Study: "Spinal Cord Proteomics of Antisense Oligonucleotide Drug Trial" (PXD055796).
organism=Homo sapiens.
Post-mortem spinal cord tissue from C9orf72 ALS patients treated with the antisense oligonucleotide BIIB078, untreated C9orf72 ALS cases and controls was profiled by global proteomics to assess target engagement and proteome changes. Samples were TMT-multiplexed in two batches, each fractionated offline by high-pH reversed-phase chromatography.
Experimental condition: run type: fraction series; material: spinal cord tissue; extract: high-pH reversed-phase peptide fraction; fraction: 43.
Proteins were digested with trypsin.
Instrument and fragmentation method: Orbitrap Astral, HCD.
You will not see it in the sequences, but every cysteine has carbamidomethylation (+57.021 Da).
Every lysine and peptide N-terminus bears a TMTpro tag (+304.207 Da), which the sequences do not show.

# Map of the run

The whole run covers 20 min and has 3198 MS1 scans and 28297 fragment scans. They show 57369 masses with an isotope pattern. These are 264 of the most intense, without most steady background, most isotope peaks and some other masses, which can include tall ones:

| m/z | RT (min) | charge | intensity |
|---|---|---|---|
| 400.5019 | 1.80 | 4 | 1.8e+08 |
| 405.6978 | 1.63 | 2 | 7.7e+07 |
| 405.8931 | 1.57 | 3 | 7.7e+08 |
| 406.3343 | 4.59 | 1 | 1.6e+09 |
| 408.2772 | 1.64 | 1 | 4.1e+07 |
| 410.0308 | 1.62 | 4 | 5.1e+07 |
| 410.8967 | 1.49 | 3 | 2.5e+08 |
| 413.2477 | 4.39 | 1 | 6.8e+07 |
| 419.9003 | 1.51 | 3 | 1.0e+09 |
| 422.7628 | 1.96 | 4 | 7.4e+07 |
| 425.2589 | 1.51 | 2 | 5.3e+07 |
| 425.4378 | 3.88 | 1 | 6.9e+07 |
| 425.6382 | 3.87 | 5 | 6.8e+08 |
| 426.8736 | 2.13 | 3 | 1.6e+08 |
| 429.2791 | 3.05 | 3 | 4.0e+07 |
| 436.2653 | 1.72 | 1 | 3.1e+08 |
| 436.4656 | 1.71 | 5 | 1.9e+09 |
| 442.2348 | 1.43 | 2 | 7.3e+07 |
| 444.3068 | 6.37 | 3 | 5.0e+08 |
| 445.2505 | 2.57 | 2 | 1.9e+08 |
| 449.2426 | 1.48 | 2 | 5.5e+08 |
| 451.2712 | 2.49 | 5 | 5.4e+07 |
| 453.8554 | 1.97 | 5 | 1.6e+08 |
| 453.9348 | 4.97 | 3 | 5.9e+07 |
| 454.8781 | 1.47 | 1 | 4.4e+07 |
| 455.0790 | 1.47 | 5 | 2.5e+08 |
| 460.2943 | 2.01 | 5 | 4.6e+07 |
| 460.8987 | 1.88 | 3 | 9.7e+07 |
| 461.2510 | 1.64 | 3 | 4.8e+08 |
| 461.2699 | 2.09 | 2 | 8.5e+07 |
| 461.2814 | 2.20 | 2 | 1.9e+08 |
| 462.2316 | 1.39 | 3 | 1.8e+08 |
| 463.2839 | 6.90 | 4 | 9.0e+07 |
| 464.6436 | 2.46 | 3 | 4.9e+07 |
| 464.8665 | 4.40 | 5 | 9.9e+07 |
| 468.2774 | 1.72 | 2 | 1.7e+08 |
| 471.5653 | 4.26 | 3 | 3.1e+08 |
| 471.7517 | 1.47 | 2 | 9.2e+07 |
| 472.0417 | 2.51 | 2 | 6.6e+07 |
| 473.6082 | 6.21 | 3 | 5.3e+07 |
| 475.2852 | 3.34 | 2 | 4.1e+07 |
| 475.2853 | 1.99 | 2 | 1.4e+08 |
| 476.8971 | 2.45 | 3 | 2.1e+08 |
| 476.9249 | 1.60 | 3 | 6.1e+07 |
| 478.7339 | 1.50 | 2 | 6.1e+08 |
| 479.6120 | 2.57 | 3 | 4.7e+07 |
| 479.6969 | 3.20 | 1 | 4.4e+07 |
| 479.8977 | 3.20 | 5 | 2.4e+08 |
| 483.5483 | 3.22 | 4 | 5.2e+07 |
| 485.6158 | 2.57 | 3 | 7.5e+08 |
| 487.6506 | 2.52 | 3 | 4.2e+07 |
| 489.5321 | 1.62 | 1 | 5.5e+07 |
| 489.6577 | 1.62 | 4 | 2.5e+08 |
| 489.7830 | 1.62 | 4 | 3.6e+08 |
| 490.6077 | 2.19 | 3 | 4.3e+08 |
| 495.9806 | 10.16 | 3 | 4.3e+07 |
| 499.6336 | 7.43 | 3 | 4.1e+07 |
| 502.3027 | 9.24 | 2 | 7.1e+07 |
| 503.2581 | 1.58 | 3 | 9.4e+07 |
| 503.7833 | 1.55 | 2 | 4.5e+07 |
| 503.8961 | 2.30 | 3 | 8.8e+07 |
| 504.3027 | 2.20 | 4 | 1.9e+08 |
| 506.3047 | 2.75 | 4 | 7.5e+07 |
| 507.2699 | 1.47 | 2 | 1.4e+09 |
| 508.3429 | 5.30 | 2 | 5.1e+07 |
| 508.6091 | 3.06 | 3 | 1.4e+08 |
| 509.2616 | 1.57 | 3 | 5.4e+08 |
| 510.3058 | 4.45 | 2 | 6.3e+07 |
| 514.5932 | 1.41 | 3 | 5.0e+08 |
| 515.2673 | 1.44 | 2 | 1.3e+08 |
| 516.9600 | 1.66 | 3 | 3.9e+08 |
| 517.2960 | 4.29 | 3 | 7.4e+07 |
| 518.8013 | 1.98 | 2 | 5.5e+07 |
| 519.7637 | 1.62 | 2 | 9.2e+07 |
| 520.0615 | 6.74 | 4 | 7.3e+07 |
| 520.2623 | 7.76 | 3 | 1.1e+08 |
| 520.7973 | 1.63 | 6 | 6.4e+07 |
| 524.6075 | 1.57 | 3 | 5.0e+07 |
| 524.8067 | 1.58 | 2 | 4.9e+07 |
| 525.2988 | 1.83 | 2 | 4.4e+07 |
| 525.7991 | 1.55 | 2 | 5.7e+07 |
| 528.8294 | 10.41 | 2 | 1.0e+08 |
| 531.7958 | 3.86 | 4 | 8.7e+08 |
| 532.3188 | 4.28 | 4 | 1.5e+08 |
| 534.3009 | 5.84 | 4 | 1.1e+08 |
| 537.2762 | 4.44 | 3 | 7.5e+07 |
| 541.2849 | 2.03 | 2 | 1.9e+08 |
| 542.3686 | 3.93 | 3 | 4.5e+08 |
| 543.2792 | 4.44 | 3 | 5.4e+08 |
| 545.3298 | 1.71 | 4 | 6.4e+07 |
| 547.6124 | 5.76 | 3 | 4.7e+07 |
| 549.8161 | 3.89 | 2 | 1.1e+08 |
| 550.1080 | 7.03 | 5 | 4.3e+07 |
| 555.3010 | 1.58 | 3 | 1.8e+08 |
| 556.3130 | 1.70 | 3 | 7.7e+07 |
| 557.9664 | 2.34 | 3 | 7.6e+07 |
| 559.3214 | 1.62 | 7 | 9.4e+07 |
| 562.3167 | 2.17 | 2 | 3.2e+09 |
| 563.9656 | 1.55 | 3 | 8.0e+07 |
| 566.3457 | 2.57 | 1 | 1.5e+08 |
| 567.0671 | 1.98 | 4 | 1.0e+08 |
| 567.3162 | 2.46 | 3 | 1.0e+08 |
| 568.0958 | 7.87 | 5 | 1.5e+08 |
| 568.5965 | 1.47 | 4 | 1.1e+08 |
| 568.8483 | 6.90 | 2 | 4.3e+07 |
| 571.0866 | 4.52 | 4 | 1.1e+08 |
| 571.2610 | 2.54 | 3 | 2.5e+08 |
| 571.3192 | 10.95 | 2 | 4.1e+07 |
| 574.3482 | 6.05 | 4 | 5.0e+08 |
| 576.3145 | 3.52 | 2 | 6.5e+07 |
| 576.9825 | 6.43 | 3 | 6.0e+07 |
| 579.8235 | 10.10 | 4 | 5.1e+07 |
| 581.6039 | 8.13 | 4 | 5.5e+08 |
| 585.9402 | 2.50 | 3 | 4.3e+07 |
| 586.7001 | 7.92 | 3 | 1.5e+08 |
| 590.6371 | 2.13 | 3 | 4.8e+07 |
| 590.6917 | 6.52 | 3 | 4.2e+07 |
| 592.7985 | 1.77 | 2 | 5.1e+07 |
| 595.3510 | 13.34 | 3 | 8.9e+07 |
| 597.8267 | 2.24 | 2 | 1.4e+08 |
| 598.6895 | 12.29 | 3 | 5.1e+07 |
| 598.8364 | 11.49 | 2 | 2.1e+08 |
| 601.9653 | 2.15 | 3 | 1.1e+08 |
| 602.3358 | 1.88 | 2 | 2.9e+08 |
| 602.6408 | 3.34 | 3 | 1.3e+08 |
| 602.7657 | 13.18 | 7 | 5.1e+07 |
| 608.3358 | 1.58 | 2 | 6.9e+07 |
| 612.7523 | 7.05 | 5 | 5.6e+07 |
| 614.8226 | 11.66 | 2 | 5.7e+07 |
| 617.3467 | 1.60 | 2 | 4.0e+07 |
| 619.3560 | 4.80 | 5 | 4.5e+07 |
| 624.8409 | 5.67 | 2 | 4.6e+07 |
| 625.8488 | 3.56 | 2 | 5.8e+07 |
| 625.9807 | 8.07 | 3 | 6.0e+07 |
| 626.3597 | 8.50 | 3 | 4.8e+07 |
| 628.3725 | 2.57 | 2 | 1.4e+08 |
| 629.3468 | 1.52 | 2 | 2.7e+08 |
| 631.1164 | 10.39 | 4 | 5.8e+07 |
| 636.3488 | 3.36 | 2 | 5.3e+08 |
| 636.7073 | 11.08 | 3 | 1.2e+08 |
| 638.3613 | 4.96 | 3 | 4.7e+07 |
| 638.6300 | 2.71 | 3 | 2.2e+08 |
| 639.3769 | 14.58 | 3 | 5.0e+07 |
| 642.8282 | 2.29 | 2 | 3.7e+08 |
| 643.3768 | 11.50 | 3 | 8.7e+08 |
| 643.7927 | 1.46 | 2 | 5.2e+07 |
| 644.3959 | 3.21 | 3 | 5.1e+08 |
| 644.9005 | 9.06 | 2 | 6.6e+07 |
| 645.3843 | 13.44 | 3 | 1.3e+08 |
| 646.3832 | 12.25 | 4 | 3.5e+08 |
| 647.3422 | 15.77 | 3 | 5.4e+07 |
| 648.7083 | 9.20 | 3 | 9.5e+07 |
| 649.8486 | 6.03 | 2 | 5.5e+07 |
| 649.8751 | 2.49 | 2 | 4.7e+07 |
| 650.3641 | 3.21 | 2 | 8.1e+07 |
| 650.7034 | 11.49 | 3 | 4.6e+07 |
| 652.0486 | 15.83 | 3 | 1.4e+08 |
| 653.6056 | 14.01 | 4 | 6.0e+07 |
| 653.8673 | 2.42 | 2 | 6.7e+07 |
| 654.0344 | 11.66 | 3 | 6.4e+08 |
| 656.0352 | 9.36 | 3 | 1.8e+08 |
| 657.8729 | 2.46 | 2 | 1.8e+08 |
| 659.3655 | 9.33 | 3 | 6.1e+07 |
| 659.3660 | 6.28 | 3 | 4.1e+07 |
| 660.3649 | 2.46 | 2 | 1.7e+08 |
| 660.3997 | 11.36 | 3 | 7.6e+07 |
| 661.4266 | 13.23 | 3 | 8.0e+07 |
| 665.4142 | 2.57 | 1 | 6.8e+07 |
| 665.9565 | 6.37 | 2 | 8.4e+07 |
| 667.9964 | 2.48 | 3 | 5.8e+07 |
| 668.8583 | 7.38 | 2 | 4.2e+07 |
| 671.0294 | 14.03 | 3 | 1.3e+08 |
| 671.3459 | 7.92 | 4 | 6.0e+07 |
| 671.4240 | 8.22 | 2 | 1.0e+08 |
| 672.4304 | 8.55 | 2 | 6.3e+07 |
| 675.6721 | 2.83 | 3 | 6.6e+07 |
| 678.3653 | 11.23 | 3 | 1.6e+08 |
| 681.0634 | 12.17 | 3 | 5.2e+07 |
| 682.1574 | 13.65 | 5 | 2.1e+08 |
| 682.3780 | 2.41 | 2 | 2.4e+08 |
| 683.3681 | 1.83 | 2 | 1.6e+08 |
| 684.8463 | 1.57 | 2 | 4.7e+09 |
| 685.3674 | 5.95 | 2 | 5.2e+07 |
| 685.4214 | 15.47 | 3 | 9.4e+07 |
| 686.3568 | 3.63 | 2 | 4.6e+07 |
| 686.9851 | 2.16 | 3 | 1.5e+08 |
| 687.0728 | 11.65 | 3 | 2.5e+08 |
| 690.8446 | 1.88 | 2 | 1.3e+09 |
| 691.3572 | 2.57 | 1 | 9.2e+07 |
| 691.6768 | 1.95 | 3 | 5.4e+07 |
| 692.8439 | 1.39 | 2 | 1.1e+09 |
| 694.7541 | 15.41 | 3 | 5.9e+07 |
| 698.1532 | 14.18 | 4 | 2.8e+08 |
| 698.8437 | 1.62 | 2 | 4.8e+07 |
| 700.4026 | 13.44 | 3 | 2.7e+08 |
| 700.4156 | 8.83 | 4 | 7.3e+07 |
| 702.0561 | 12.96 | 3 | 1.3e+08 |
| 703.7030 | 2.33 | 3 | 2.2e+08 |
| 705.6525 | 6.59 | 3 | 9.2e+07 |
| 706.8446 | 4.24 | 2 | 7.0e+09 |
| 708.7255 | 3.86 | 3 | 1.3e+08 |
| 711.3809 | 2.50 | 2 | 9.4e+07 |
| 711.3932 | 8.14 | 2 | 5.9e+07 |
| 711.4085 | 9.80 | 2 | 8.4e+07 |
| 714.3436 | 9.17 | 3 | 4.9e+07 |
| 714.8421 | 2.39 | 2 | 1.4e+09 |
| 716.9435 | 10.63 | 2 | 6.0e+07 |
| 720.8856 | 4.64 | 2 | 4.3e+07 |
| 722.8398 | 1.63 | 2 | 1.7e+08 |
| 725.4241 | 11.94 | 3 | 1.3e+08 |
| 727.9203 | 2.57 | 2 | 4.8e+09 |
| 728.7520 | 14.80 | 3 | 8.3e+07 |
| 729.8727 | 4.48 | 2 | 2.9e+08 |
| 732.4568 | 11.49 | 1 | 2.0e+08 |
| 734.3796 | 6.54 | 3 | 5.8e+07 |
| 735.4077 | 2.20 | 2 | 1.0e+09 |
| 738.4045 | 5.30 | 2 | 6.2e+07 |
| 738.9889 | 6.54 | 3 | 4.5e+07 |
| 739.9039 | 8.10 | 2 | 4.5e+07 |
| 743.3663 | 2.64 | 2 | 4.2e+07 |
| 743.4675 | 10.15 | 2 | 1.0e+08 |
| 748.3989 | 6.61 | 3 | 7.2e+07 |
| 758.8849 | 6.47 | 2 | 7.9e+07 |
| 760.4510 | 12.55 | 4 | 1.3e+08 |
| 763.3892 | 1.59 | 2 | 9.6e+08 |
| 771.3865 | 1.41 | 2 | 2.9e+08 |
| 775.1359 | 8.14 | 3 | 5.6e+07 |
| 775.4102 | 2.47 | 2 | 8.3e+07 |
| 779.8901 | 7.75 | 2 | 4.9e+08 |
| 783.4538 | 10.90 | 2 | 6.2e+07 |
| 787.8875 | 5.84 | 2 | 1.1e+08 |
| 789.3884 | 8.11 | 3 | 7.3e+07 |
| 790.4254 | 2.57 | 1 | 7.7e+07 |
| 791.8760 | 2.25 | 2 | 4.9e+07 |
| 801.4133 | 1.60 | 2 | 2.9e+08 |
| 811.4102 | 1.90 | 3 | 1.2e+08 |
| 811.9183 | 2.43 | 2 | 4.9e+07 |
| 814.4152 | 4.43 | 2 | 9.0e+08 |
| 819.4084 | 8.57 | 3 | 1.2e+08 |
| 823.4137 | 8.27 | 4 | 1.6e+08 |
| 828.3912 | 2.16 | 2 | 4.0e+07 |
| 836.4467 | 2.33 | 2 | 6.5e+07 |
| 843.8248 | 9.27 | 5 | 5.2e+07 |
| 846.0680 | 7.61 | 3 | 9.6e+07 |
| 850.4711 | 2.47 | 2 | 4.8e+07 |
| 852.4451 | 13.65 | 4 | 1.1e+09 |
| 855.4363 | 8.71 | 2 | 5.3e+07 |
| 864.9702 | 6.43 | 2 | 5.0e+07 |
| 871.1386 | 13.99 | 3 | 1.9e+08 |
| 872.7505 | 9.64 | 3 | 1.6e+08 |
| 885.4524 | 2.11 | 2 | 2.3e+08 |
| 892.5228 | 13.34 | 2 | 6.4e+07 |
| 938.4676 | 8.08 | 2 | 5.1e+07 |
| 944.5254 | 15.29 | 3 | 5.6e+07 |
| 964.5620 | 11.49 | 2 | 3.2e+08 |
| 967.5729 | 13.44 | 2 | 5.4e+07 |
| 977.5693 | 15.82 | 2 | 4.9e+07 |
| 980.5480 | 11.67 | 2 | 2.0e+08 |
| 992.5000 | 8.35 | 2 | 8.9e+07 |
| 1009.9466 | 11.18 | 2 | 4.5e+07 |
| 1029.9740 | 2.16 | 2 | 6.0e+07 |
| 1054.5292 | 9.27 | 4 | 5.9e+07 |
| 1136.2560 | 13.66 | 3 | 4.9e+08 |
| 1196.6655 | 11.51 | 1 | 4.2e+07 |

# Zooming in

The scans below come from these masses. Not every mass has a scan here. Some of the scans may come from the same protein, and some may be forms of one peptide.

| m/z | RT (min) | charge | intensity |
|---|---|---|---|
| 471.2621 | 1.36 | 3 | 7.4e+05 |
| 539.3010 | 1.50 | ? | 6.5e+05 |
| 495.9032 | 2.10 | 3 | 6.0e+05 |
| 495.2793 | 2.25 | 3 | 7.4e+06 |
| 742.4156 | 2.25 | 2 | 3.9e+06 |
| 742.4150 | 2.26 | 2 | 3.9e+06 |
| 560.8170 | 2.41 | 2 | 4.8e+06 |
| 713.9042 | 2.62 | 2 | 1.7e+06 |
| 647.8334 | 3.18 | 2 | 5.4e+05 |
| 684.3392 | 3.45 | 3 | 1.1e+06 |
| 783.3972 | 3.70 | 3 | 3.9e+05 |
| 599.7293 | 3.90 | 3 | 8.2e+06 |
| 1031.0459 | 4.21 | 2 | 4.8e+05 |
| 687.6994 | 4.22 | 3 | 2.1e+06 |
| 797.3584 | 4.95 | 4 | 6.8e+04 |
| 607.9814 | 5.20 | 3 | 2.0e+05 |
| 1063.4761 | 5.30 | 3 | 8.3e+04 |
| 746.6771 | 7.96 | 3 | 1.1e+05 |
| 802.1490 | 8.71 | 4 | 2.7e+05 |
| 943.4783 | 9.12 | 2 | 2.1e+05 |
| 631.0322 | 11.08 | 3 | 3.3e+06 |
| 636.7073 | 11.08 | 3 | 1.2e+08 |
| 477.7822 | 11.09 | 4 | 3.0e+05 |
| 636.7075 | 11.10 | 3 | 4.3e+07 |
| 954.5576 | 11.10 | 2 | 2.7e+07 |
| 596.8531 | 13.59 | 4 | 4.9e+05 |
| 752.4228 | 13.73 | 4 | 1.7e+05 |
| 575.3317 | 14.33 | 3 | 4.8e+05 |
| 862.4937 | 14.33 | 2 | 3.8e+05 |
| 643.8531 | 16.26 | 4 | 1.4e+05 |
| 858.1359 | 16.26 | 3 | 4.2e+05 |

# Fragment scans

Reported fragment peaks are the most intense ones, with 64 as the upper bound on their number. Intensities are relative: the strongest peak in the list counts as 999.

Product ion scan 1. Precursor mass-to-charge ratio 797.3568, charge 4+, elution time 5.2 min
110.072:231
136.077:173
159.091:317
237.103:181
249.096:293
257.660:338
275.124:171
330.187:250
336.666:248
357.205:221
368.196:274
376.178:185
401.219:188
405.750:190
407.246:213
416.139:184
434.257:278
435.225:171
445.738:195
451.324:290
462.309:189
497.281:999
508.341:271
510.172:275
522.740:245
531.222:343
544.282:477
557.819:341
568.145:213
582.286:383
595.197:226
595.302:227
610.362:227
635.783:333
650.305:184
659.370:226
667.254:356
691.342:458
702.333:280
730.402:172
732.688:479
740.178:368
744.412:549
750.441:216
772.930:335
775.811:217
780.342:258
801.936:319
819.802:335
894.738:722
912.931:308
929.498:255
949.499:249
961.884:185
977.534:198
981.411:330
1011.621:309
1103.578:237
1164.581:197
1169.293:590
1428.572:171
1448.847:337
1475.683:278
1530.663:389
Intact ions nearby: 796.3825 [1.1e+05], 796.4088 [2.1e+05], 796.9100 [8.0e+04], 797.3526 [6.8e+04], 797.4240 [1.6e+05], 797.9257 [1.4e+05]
Suggested sequence: EAPGAWDCSVENGGCEHACNAIPGAPR (prob. 60%)
Interpreted peaks: 497.281 [y5]; 582.286 [y11^2]; 159.091 [imm W]; 434.257 [b1]; 110.072 [imm H]; 610.362 [y6]; 659.370 [b4]; 730.402 [b5]

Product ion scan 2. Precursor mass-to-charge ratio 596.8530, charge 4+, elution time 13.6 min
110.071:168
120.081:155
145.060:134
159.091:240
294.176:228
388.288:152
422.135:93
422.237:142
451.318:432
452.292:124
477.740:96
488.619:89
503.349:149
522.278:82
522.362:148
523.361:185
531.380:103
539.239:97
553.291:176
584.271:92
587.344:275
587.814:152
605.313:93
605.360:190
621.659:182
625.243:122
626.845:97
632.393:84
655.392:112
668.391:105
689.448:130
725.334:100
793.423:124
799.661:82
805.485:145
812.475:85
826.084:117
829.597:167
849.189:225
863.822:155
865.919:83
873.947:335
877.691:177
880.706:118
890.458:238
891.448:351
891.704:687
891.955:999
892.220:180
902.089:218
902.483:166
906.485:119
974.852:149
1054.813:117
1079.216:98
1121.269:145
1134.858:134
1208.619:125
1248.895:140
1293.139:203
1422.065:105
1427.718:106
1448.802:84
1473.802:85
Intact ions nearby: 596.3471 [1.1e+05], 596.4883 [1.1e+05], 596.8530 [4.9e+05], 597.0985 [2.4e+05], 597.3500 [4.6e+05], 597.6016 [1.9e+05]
Suggested sequence: unassigned

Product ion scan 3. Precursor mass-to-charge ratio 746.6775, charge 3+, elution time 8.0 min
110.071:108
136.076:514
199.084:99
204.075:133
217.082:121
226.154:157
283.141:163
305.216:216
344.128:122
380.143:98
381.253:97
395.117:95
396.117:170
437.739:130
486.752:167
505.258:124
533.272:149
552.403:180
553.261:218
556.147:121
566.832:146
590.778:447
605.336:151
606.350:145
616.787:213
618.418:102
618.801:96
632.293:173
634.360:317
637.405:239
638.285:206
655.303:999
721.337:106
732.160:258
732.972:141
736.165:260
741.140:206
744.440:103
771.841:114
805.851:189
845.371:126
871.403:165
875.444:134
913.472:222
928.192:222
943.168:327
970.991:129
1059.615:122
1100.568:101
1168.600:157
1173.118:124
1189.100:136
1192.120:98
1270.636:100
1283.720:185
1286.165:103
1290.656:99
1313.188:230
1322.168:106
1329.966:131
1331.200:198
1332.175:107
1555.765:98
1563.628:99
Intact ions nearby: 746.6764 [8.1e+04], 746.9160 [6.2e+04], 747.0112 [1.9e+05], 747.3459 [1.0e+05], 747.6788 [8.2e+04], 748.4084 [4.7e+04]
Suggested sequence: YHTSQSGDEMTSLSEYV (prob. 50%)
Interpreted peaks: 655.303 [b9^2]; 136.076 [imm Y]; 590.778 [b8^2]; 305.216 [whole tag]; 805.851 [b12-18^2]; 871.403 [b13^2]; 605.336 [b2]; 533.272 [b7^2]; 110.071 [imm H]; 380.143 [internal-SEY]

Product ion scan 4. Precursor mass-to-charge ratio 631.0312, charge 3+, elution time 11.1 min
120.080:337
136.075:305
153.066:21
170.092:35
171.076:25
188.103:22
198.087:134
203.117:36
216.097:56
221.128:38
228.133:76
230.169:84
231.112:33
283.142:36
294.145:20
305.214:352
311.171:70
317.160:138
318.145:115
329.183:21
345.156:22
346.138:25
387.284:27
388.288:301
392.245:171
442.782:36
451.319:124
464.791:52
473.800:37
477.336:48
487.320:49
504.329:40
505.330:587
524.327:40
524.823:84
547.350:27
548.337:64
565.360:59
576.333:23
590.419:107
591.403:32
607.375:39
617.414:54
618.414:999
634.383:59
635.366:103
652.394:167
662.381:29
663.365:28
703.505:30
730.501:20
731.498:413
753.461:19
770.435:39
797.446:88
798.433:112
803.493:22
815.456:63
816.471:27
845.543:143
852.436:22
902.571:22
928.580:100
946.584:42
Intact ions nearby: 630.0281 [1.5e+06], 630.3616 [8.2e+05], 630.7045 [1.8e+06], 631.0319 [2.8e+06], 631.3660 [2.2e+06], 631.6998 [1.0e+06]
Suggested sequence: no reliable match

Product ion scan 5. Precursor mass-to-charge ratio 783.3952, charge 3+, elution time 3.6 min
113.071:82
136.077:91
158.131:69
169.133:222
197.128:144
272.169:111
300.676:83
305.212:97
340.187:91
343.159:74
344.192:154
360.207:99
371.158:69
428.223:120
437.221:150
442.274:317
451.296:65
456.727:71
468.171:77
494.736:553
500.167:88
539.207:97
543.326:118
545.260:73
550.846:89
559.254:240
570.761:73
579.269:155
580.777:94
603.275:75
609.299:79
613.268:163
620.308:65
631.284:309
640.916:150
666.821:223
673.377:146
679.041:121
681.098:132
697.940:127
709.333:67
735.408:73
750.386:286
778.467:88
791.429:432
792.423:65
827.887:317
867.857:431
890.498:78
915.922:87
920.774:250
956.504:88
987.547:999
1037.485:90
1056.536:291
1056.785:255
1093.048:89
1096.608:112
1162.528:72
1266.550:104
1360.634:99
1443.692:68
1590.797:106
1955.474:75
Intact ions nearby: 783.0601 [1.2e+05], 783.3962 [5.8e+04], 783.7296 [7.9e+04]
Suggested sequence: HTGSGEDESGVPVLVTSESR isolated at M+1 (prob. 99%)
Interpreted peaks: 987.547 [y9]; 494.736 [b7^2]; 791.429 [y7]; 442.274 [b1]; 631.284 [b10^2]; 559.254 [b8^2]; 579.269 [y5]; 344.192 [b4^2]; 437.221 [b6^2]; 428.223 [b6-18^2]; 543.326 [b2]; 272.169 [b2^2]; 1360.634 [b11]; 305.212 [whole tag]; 300.676 [b3^2]; 890.498 [y8]

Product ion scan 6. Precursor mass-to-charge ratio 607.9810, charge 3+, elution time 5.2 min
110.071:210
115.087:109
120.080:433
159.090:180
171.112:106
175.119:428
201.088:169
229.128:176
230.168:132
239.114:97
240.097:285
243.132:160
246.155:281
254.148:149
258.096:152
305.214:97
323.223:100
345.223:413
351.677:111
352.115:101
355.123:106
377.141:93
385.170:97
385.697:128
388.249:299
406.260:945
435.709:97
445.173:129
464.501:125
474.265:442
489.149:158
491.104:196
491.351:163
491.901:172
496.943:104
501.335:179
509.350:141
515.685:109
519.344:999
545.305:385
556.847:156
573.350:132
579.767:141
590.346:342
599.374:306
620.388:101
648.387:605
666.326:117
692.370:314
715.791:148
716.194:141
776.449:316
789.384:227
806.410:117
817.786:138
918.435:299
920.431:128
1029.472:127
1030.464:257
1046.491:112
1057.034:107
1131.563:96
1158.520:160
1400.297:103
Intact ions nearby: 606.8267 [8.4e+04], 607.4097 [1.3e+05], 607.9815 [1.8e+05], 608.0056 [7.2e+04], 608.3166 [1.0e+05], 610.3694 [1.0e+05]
Suggested sequence: TLEQQEN(-nh3)FAEVAR (prob. 50%) / TLEQQ(-nh3)ENFAEVAR (prob. 20%)
These differ only in where the modification sits.
Interpreted peaks (top candidate): 519.344 [b2]; 406.260 [b1]; 648.387 [b3]; 474.265 [y4]; 120.080 [imm F]; 175.119 [y1]; 345.223 [y3]; 545.305 [y5]; 776.449 [b4]; 692.370 [y6]; 918.435 [y8]; 246.155 [y2]; 789.384 [y7]; 501.335 [b2-18]; 229.128 [y2-17]; 201.088 [internal-AE]; 491.351 [a2]; 243.132 [internal-LE]; 445.173 [internal-EN(-nh3)FA]; 1029.472 [y9-17]; 1046.491 [y9]; 355.123 [internal-QEN(-nh3)]; 171.112 [internal-VA]; 620.388 [a3]; 305.214 [whole tag]

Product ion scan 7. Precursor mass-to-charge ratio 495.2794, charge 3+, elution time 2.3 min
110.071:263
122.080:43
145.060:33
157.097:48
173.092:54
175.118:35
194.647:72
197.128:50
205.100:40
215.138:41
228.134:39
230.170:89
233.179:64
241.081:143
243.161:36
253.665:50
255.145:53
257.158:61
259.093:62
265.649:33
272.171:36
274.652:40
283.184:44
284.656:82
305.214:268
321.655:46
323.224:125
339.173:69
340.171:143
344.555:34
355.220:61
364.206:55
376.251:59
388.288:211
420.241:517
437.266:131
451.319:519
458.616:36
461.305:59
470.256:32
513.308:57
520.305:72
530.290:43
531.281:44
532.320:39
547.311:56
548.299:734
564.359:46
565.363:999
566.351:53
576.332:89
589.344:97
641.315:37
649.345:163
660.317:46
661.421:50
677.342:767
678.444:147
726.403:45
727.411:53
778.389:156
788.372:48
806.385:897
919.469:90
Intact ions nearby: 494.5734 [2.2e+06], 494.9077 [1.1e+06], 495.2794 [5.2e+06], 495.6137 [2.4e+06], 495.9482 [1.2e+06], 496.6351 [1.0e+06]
Suggested sequence: DQEELNK (prob. 99%)
Interpreted peaks: 565.363 [y2]; 806.385 [b4]; 677.342 [b3]; 548.299 [b2]; 451.319 [y1]; 420.241 [b1]; 305.214 [whole tag]; 649.345 [a3]; 778.389 [a4]; 678.444 [y3]; 241.081 [internal-EE-18]; 919.469 [b5]; 520.305 [a2]; 259.093 [internal-EE]; 661.421 [y3-17]; 788.372 [b4-18]; 660.317 [b3-17]; 283.184 [y2^2]; 530.290 [b2-18]; 228.134 [internal-LN]

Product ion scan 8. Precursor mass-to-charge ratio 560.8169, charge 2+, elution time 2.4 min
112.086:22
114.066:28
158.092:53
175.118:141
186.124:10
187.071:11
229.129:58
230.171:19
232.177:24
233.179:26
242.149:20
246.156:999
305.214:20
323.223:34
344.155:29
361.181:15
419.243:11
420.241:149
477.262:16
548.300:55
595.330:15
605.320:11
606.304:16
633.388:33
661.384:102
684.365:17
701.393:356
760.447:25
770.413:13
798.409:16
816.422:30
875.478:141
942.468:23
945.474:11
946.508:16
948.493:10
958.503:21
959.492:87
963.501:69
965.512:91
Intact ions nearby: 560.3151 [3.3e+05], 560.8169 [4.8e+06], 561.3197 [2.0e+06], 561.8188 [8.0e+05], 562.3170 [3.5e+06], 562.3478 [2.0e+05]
Suggested sequence: N(deam)GALVDAR (prob. 99%)
Interpreted peaks: 246.156 [y2]; 701.393 [y7]; 420.241 [b1]; 175.118 [y1]; 875.478 [b6]; 661.384 [b4]; 229.129 [y2-17]; 548.300 [b3]; 158.092 [y1-17]; 633.388 [a4]; 344.155 [y3-17]; 760.447 [b5]; 112.086 [imm R-17]; 305.214 [whole tag]; 242.149 [internal-GAL]; 684.365 [y7-17]; 477.262 [b2]; 946.508 [b7]; 361.181 [y3]; 187.071 [internal-DA]

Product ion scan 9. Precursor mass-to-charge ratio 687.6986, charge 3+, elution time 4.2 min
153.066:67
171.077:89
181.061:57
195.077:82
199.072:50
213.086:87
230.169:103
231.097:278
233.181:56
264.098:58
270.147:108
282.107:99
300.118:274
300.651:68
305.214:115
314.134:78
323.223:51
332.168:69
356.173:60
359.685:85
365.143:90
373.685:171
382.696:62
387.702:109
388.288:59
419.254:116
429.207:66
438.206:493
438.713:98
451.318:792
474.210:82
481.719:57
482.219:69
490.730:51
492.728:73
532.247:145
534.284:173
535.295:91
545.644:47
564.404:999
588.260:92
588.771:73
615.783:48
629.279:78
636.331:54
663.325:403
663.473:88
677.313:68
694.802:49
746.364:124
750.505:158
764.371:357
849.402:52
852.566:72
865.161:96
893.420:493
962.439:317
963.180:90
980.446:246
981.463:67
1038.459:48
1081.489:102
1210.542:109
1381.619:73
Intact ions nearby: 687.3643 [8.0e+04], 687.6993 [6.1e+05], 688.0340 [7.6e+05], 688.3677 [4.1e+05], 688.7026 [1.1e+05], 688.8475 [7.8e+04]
Suggested sequence: NDETESTETSVLK (prob. 99%)
Interpreted peaks: 564.404 [y2]; 451.318 [y1]; 893.420 [b5]; 663.325 [b3]; 764.371 [b4]; 962.439 [b6-18]; 231.097 [internal-ET]; 980.446 [b6]; 534.284 [b2]; 750.505 [y4]; 746.364 [b4-18]; 419.254 [b1]; 305.214 [whole tag]; 1210.542 [b8]; 1081.489 [b7]; 663.473 [y3]; 213.086 [internal-ET-18]

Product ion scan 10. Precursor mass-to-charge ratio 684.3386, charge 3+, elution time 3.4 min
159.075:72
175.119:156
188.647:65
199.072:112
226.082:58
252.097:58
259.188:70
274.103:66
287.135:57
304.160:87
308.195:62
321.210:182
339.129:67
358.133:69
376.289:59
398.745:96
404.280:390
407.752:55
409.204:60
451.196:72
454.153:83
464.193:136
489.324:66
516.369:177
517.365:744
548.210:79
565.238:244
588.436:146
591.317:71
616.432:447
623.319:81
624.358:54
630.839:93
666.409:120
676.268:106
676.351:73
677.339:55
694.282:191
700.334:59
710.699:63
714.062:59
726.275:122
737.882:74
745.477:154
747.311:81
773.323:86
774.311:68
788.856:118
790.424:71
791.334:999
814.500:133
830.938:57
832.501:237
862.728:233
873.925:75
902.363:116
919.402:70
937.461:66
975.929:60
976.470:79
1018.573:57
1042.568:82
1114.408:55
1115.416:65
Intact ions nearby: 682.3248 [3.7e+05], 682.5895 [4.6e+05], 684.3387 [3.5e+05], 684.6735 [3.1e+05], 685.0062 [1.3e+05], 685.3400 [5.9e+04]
Suggested sequence: VIVESADNQPETCER (prob. 99%)
Interpreted peaks: 791.334 [y6]; 517.365 [b2]; 616.432 [b3]; 404.280 [b1]; 565.238 [y4]; 832.501 [b5]; 694.282 [y5]; 175.119 [y1]; 745.477 [b4]; 588.436 [a3]; 464.193 [y3]; 814.500 [b5-18]; 902.363 [y7-17]; 676.268 [y5-18]; 304.160 [y2]; 773.323 [y6-18]; 548.210 [y4-17]; 451.196 [y7-18^2]; 159.075 [internal-SA]; 919.402 [y7]; 358.133 [internal-DNQ]; 774.311 [y6-17]; 339.129 [y5-17^2]; 274.103 [internal-SAD]; 376.289 [a1]; 1018.573 [b7]; 287.135 [y2-17]

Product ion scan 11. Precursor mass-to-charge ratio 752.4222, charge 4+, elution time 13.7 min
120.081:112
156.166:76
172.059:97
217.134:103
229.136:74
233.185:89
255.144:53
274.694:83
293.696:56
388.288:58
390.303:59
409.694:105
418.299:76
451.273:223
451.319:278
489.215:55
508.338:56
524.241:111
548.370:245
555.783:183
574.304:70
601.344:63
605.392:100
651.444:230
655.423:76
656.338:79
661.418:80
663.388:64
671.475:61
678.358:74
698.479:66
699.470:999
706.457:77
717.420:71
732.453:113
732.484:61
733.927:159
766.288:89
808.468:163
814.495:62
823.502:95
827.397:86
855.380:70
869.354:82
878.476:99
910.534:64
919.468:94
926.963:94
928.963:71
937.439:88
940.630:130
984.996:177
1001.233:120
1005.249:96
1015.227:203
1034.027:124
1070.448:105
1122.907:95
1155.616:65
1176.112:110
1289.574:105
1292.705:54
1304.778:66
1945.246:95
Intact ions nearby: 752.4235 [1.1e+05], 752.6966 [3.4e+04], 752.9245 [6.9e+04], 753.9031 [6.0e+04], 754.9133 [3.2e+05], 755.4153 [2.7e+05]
Suggested sequence: LAPLIQVIQDCSHLYHYTVK (prob. 90%)
Interpreted peaks: 699.470 [b4]; 451.319 [y1]; 651.444 [y3]; 940.630 [b6]; 1034.027 [y14^2]; 418.299 [b1]; 814.495 [y4]; 671.475 [a4]; 390.303 [a1]

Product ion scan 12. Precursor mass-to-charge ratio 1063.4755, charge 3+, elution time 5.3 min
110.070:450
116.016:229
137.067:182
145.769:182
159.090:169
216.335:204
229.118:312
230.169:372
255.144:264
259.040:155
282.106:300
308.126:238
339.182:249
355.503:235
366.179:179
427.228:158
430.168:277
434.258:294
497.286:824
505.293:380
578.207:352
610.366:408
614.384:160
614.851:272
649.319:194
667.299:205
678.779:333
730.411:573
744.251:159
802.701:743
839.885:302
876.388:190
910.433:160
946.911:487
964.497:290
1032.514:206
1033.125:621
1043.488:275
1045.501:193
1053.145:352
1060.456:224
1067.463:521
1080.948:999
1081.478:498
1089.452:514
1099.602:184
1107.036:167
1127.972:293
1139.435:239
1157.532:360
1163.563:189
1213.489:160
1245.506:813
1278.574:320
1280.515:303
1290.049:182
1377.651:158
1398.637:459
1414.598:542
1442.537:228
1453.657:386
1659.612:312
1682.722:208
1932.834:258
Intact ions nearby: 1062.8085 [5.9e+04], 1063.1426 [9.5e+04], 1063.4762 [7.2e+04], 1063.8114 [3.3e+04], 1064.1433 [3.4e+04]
Suggested sequence: EAPGAWDCSVENGGCEHACNAIPGAPR isolated at M+2 (prob. 90%)
Interpreted peaks: 1080.948 [b17^2]; 497.286 [y5]; 730.411 [b5]; 110.070 [imm H]; 610.366 [y6]; 505.293 [b2]; 1278.574 [b9]; 1280.515 [b21-17^2]; 434.258 [b1]; 255.144 [y2-17]; 1163.563 [y11]; 159.090 [imm W]; 1377.651 [b10]

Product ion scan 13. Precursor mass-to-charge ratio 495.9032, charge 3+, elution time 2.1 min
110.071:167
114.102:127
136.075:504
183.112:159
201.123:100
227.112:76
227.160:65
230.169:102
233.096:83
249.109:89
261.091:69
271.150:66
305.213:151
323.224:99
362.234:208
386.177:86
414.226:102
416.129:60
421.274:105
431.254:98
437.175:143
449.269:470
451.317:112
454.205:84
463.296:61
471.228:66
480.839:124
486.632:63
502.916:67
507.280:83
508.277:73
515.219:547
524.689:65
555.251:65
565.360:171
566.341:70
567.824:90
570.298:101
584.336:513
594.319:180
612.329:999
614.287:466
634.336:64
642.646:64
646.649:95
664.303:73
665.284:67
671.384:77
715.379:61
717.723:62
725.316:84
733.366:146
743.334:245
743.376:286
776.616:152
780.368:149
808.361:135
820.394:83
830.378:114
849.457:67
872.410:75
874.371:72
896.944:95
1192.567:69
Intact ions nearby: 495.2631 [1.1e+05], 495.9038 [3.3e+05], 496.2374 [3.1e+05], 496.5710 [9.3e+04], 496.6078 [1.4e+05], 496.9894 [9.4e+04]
Suggested sequence: GSYMEVED(-h2o)NR (prob. 70%) / GSYMEVE(-h2o)DNR (prob. 5%)
These differ only in where the modification sits.
Interpreted peaks (top candidate): 612.329 [b3]; 515.219 [y4]; 584.336 [a3]; 136.075 [imm Y]; 449.269 [b2]; 614.287 [y5]; 743.376 [b4]; 743.334 [y6]; 362.234 [b1]; 594.319 [b3-18]; 305.213 [whole tag]; 421.274 [a2]; 431.254 [b2-18]; 249.109 [y4-18^2]; 386.177 [y3]; 725.316 [y6-18]; 233.096 [internal-ME-28]; 872.410 [b5]; 874.371 [y7]; 261.091 [internal-ME]; 271.150 [y2-18]; 715.379 [a4]

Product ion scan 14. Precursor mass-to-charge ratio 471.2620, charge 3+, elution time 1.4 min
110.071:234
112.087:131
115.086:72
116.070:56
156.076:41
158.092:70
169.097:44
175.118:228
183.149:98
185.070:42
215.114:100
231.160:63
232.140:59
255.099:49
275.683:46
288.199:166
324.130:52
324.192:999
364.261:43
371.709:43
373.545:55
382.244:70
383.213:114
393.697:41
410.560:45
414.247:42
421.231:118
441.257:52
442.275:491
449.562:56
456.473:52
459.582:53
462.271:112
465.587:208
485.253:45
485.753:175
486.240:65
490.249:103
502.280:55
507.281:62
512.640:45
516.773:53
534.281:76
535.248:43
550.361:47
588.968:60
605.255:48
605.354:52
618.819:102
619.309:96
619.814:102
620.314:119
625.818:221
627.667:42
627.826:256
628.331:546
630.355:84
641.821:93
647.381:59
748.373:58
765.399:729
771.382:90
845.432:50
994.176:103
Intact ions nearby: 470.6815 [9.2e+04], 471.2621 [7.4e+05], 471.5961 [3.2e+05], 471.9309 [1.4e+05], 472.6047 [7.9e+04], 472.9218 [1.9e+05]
Suggested sequence: RADHGEPIGR (prob. 99%)
Interpreted peaks: 324.192 [b3^2]; 765.399 [y7]; 442.275 [y4]; 110.071 [imm H]; 175.118 [y1]; 465.587 [parent-17^3]; 485.753 [b6^2]; 112.087 [imm R-17]; 421.231 [b5^2]; 215.114 [y2-17]; 630.355 [b3-17]; 534.281 [b7^2]; 158.092 [y1-17]; 231.160 [b1^2]; 232.140 [y2]; 647.381 [b3]; 748.373 [y7-17]; 324.130 [internal-ADH]

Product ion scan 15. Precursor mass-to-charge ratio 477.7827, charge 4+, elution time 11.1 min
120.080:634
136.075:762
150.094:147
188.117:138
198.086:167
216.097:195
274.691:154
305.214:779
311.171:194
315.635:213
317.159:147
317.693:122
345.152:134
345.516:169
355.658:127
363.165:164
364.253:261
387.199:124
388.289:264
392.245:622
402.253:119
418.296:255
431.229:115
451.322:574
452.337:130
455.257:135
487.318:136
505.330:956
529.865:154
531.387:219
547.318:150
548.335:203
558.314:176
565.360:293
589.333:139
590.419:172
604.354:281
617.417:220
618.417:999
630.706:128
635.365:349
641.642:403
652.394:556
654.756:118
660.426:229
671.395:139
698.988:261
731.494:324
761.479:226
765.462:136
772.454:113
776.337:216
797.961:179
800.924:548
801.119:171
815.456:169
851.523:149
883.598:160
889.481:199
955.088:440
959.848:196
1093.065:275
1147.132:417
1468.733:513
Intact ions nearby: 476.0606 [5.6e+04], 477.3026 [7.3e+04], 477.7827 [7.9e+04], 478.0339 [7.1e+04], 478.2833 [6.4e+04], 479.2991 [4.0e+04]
Suggested sequence: SLIINTFYSNK (prob. 99%)
Interpreted peaks: 618.417 [b3]; 505.330 [b2]; 305.214 [whole tag]; 136.075 [imm Y]; 120.080 [imm F]; 392.245 [b1]; 451.322 [y1]; 652.394 [y3]; 635.365 [y3-17]; 731.494 [b4]; 565.360 [y2]; 364.253 [a1]; 548.335 [y2-17]; 216.097 [internal-NT]; 590.419 [a3]; 815.456 [y4]; 198.086 [internal-NT-18]; 363.165 [internal-NTF]; 487.318 [b2-18]; 345.152 [internal-NTF-18]; 317.693 [y3-18^2]

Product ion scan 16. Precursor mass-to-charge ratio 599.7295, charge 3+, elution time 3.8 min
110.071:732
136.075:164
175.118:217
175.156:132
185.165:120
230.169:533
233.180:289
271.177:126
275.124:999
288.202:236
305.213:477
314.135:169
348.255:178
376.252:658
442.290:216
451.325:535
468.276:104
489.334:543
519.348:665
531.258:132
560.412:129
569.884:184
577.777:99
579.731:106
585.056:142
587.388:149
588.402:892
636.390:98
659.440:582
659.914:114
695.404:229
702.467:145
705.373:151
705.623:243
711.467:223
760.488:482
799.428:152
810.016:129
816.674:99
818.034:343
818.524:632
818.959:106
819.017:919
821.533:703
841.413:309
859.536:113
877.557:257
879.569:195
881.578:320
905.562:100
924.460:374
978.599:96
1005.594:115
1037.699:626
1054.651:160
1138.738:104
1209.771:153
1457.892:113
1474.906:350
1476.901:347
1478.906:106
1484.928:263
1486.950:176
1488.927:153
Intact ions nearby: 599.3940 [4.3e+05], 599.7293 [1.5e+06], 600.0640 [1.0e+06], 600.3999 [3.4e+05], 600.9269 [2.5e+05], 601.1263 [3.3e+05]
Suggested sequence: ALVATPGKK (prob. 99%)
Interpreted peaks: 588.402 [b3]; 519.348 [y4^2]; 376.252 [b1]; 1037.699 [y4]; 659.440 [b4]; 489.334 [b2]; 451.325 [y1]; 760.488 [b5]; 305.213 [whole tag]; 711.467 [y8^2]; 569.884 [y5^2]; 348.255 [a1]; 1209.771 [y6]; 702.467 [y8-18^2]; 560.412 [a3]; 1138.738 [y5]

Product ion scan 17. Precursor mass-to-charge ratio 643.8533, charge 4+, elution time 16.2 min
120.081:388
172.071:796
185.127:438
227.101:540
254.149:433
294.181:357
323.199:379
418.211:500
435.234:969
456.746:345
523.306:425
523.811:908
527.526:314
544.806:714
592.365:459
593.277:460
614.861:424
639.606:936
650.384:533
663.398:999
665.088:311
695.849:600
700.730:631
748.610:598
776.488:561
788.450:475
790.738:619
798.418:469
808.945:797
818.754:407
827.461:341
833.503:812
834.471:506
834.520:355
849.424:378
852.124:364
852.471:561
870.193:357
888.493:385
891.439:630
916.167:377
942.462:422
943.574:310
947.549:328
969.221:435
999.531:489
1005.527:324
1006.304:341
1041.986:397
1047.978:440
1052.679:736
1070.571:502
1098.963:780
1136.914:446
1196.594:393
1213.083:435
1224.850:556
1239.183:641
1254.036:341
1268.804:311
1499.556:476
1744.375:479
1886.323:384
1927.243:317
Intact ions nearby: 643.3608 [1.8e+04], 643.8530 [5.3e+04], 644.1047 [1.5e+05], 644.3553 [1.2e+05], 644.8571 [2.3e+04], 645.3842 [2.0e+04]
Suggested sequence: SLSALGNVISALAEGSTYVPYR (prob. 90%)
Interpreted peaks: 663.398 [b4]; 435.234 [y3]; 639.606 [parent-17^4]; 833.503 [b6]; 776.488 [b5]; 418.211 [y3-17]; 798.418 [y6]; 592.365 [b3]; 942.462 [y8]; 947.549 [b7]

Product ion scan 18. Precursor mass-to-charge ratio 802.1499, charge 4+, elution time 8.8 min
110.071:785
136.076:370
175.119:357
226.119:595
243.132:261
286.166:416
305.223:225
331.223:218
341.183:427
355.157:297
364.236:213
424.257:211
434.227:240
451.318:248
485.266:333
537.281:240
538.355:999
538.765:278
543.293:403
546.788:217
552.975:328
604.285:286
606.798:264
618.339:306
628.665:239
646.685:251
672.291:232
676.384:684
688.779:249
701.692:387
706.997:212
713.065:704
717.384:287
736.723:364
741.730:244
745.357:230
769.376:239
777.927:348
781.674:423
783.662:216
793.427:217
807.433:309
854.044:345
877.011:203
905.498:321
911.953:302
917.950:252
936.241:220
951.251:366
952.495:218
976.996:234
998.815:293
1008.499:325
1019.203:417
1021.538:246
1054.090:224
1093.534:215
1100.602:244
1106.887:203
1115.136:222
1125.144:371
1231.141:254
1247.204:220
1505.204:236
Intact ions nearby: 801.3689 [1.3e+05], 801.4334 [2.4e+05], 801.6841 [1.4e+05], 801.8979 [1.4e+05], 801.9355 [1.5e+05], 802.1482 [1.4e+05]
Suggested sequence: EEIMVQGM(ox)PQEPVNIEEGDGYSK isolated at M+2 (prob. 30%) / EEIMVQGMPQEP(ox)VNIEEGDGYSK isolated at M+2 (prob. 10%) / EEIMVQGMP(ox)QEPVNIEEGDGYSK isolated at M+2 (prob. 10%) / EEIM(ox)VQGMPQEPVNIEEGDGYSK isolated at M+2 (prob. 10%)
These differ only in where the modification sits.
Interpreted peaks (top candidate): 538.355 [y2]; 676.384 [b3]; 136.076 [imm Y]; 807.433 [b4]; 451.318 [y1]

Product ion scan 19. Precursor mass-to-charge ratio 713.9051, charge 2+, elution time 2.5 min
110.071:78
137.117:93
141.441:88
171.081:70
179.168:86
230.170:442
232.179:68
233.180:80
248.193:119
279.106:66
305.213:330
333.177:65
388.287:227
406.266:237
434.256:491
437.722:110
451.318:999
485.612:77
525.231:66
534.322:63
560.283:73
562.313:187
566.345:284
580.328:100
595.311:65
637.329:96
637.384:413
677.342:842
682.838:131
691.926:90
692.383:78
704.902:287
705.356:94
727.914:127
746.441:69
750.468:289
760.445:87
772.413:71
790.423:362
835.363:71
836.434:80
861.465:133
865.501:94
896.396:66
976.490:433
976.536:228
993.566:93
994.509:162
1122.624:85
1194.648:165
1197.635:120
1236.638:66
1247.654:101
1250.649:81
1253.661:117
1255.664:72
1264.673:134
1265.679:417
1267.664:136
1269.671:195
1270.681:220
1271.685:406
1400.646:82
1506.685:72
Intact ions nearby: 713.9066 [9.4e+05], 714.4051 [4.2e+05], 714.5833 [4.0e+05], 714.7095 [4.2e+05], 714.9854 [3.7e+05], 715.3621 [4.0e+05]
Suggested sequence: EQDIADK (prob. 99%)
Interpreted peaks: 451.318 [y1]; 677.342 [b3]; 434.256 [b1]; 976.490 [b6]; 637.384 [y3]; 790.423 [b4]; 305.213 [whole tag]; 750.468 [y4]; 704.902 [parent-18^2]; 566.345 [y2]; 406.266 [a1]; 976.536 [y6-17]; 562.313 [b2]; 861.465 [b5]; 865.501 [y5]; 993.566 [y6]; 772.413 [b4-18]; 534.322 [a2]

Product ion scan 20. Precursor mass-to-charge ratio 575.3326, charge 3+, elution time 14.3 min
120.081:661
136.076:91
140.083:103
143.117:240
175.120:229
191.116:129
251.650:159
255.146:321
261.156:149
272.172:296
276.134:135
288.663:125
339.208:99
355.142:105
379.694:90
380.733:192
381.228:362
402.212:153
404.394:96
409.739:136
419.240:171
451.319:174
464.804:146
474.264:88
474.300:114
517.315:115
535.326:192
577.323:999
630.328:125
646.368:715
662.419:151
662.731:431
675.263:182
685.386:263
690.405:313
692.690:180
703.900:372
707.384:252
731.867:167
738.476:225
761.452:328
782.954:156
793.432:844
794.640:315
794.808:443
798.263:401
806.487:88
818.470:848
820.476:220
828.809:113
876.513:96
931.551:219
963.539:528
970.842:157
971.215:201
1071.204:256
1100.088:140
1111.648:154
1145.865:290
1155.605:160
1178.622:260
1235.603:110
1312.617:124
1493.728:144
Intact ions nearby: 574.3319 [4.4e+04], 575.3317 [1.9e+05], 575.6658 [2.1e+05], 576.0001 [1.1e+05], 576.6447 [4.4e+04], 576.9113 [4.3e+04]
Suggested sequence: SQGLAGLFAGVFPR (prob. 99%)
Interpreted peaks: 577.323 [b3]; 818.470 [b6]; 793.432 [y7]; 646.368 [y6]; 120.081 [imm F]; 963.539 [y9]; 761.452 [b5]; 255.146 [y2-17]; 690.405 [b4]; 272.172 [y2]; 175.120 [y1]; 931.551 [b7]; 419.240 [y3]; 402.212 [y3-17]; 662.419 [a4]; 276.134 [internal-FAG]

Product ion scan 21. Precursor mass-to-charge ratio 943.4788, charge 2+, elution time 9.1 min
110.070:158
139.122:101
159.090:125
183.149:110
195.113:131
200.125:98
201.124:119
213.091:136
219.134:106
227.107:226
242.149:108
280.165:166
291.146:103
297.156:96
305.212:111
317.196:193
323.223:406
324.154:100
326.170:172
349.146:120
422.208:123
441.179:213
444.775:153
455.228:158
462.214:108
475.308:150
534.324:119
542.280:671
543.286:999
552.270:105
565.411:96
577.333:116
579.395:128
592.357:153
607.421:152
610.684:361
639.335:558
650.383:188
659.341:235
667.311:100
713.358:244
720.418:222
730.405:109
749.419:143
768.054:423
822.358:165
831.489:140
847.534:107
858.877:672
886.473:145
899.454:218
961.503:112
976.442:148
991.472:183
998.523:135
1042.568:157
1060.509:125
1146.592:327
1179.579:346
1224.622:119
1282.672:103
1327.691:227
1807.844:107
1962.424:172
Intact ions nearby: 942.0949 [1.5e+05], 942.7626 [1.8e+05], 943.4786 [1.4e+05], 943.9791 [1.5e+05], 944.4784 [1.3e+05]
Suggested sequence: EVSQPDWTPPPEVT (prob. 45%)
Interpreted peaks: 542.280 [y5]; 639.335 [y6]; 1146.592 [b7]; 592.357 [a3]; 159.090 [imm W]; 201.124 [y2-18]; 305.212 [whole tag]; 730.405 [b4-18]; 219.134 [y2]

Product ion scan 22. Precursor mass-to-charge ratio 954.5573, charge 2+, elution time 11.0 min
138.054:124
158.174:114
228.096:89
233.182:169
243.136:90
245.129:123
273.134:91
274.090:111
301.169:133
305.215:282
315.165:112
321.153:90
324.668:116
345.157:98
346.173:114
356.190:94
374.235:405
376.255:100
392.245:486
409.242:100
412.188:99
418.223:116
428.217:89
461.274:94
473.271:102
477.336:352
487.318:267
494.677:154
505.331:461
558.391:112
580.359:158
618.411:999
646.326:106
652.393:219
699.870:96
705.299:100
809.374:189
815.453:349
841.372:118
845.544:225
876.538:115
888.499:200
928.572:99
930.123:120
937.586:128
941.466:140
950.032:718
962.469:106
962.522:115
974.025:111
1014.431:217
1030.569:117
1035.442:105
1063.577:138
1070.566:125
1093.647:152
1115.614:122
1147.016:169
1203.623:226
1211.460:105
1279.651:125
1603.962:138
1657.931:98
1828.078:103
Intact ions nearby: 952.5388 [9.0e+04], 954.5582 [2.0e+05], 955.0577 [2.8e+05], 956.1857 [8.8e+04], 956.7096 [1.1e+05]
Same neutral mass as scan 15, at another charge and at about the same time. The peaks in common include scan 15's b1, b2, b3, y3 and y4.
Suggested sequence: SLIINTFYSNK (prob. 99%)
Interpreted peaks: 618.411 [b3]; 392.245 [b1]; 505.331 [b2]; 477.336 [a2]; 815.453 [y4]; 305.215 [whole tag]; 487.318 [b2-18]; 845.544 [b5]; 652.393 [y3]; 1093.647 [b7]; 1063.577 [y6]; 962.522 [y5]; 928.572 [b6-18]

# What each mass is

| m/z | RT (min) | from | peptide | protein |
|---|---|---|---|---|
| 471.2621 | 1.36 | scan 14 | RADHGEPIGR | HSP90AB1 |
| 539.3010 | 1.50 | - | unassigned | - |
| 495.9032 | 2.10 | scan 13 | GSYMEVED(-h2o)NR (uncertain) | AQP4, if the peptide is right |
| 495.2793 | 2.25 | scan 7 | DQEELNK | HSP90AB1 (or a close relative) |
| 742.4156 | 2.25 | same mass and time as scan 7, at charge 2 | DQEELNK | HSP90AB1 (or a close relative) |
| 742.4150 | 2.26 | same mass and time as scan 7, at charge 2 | DQEELNK | HSP90AB1 (or a close relative) |
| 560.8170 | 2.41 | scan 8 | N(deam)GALVDAR | ANK2 |
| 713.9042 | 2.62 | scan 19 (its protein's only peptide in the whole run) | EQDIADK | SLC12A2 (rests on one peptide) |
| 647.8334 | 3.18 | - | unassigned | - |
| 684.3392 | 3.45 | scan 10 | VIVESADNQPETCER | ANK2 |
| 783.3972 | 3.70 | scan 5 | HTGSGEDESGVPVLVTSESR isolated at M+1 | ANK2 |
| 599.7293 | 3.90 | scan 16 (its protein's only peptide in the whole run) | ALVATPGKK | NCL (rests on one peptide) |
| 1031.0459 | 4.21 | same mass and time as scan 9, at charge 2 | NDETESTETSVLK | ANK2 |
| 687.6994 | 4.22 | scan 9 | NDETESTETSVLK | ANK2 |
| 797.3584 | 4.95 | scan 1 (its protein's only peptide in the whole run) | EAPGAWDCSVENGGCEHACNAIPGAPR (uncertain) | THBD, if the peptide is right (rests on one peptide) |
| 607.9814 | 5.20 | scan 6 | TLEQQEN(-nh3)FAEVAR (uncertain) | ANK2, if the peptide is right |
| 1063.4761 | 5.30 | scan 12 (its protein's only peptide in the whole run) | EAPGAWDCSVENGGCEHACNAIPGAPR isolated at M+2 | THBD (rests on one peptide) |
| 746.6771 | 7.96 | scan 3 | YHTSQSGDEMTSLSEYV (only a guess) | HSP90AB1, if the peptide is right |
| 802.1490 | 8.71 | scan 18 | EEIMVQGM(ox)PQEPVNIEEGDGYSK isolated at M+2 (only a guess) | ANK2, if the peptide is right |
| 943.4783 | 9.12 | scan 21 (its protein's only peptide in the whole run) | EVSQPDWTPPPEVT (only a guess) | PDIA4, if the peptide is right (rests on one peptide) |
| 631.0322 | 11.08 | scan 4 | unassigned | - |
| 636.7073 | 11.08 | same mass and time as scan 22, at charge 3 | SLIINTFYSNK | HSP90AB1 (or a close relative) |
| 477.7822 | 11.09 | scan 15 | SLIINTFYSNK | HSP90AB1 (or a close relative) |
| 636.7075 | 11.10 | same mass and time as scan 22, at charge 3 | SLIINTFYSNK | HSP90AB1 (or a close relative) |
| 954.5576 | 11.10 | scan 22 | SLIINTFYSNK | HSP90AB1 (or a close relative) |
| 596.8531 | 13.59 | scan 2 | unassigned | - |
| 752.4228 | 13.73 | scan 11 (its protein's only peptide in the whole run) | LAPLIQVIQDCSHLYHYTVK | HIP1R (rests on one peptide) |
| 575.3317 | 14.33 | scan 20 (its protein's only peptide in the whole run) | SQGLAGLFAGVFPR | SLC25A26 (rests on one peptide) |
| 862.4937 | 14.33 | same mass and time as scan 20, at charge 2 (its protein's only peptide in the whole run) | SQGLAGLFAGVFPR | SLC25A26 (rests on one peptide) |
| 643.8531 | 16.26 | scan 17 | SLSALGNVISALAEGSTYVPYR | KIF5B |
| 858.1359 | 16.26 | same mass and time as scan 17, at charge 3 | SLSALGNVISALAEGSTYVPYR | KIF5B |

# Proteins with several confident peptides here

- Scans 5, 8, 9 and 10: 4 peptides of Ankyrin-2 (ANK2, Q01484). These scans cover residues 486-493, 1476-1488, 2639-2658 and 3847-3861 of its 3957 residues. Scans 6 and 18 may belong here too.
- Scans 7, 14, 15 and 22: 3 peptides of Heat shock protein HSP 90-beta (HSP90AB1, P08238). These scans cover residues 26-36, 168-177 and 278-284 of its 724 residues. 2 of the peptides could also come from a close relative. Scan 3 may belong here too.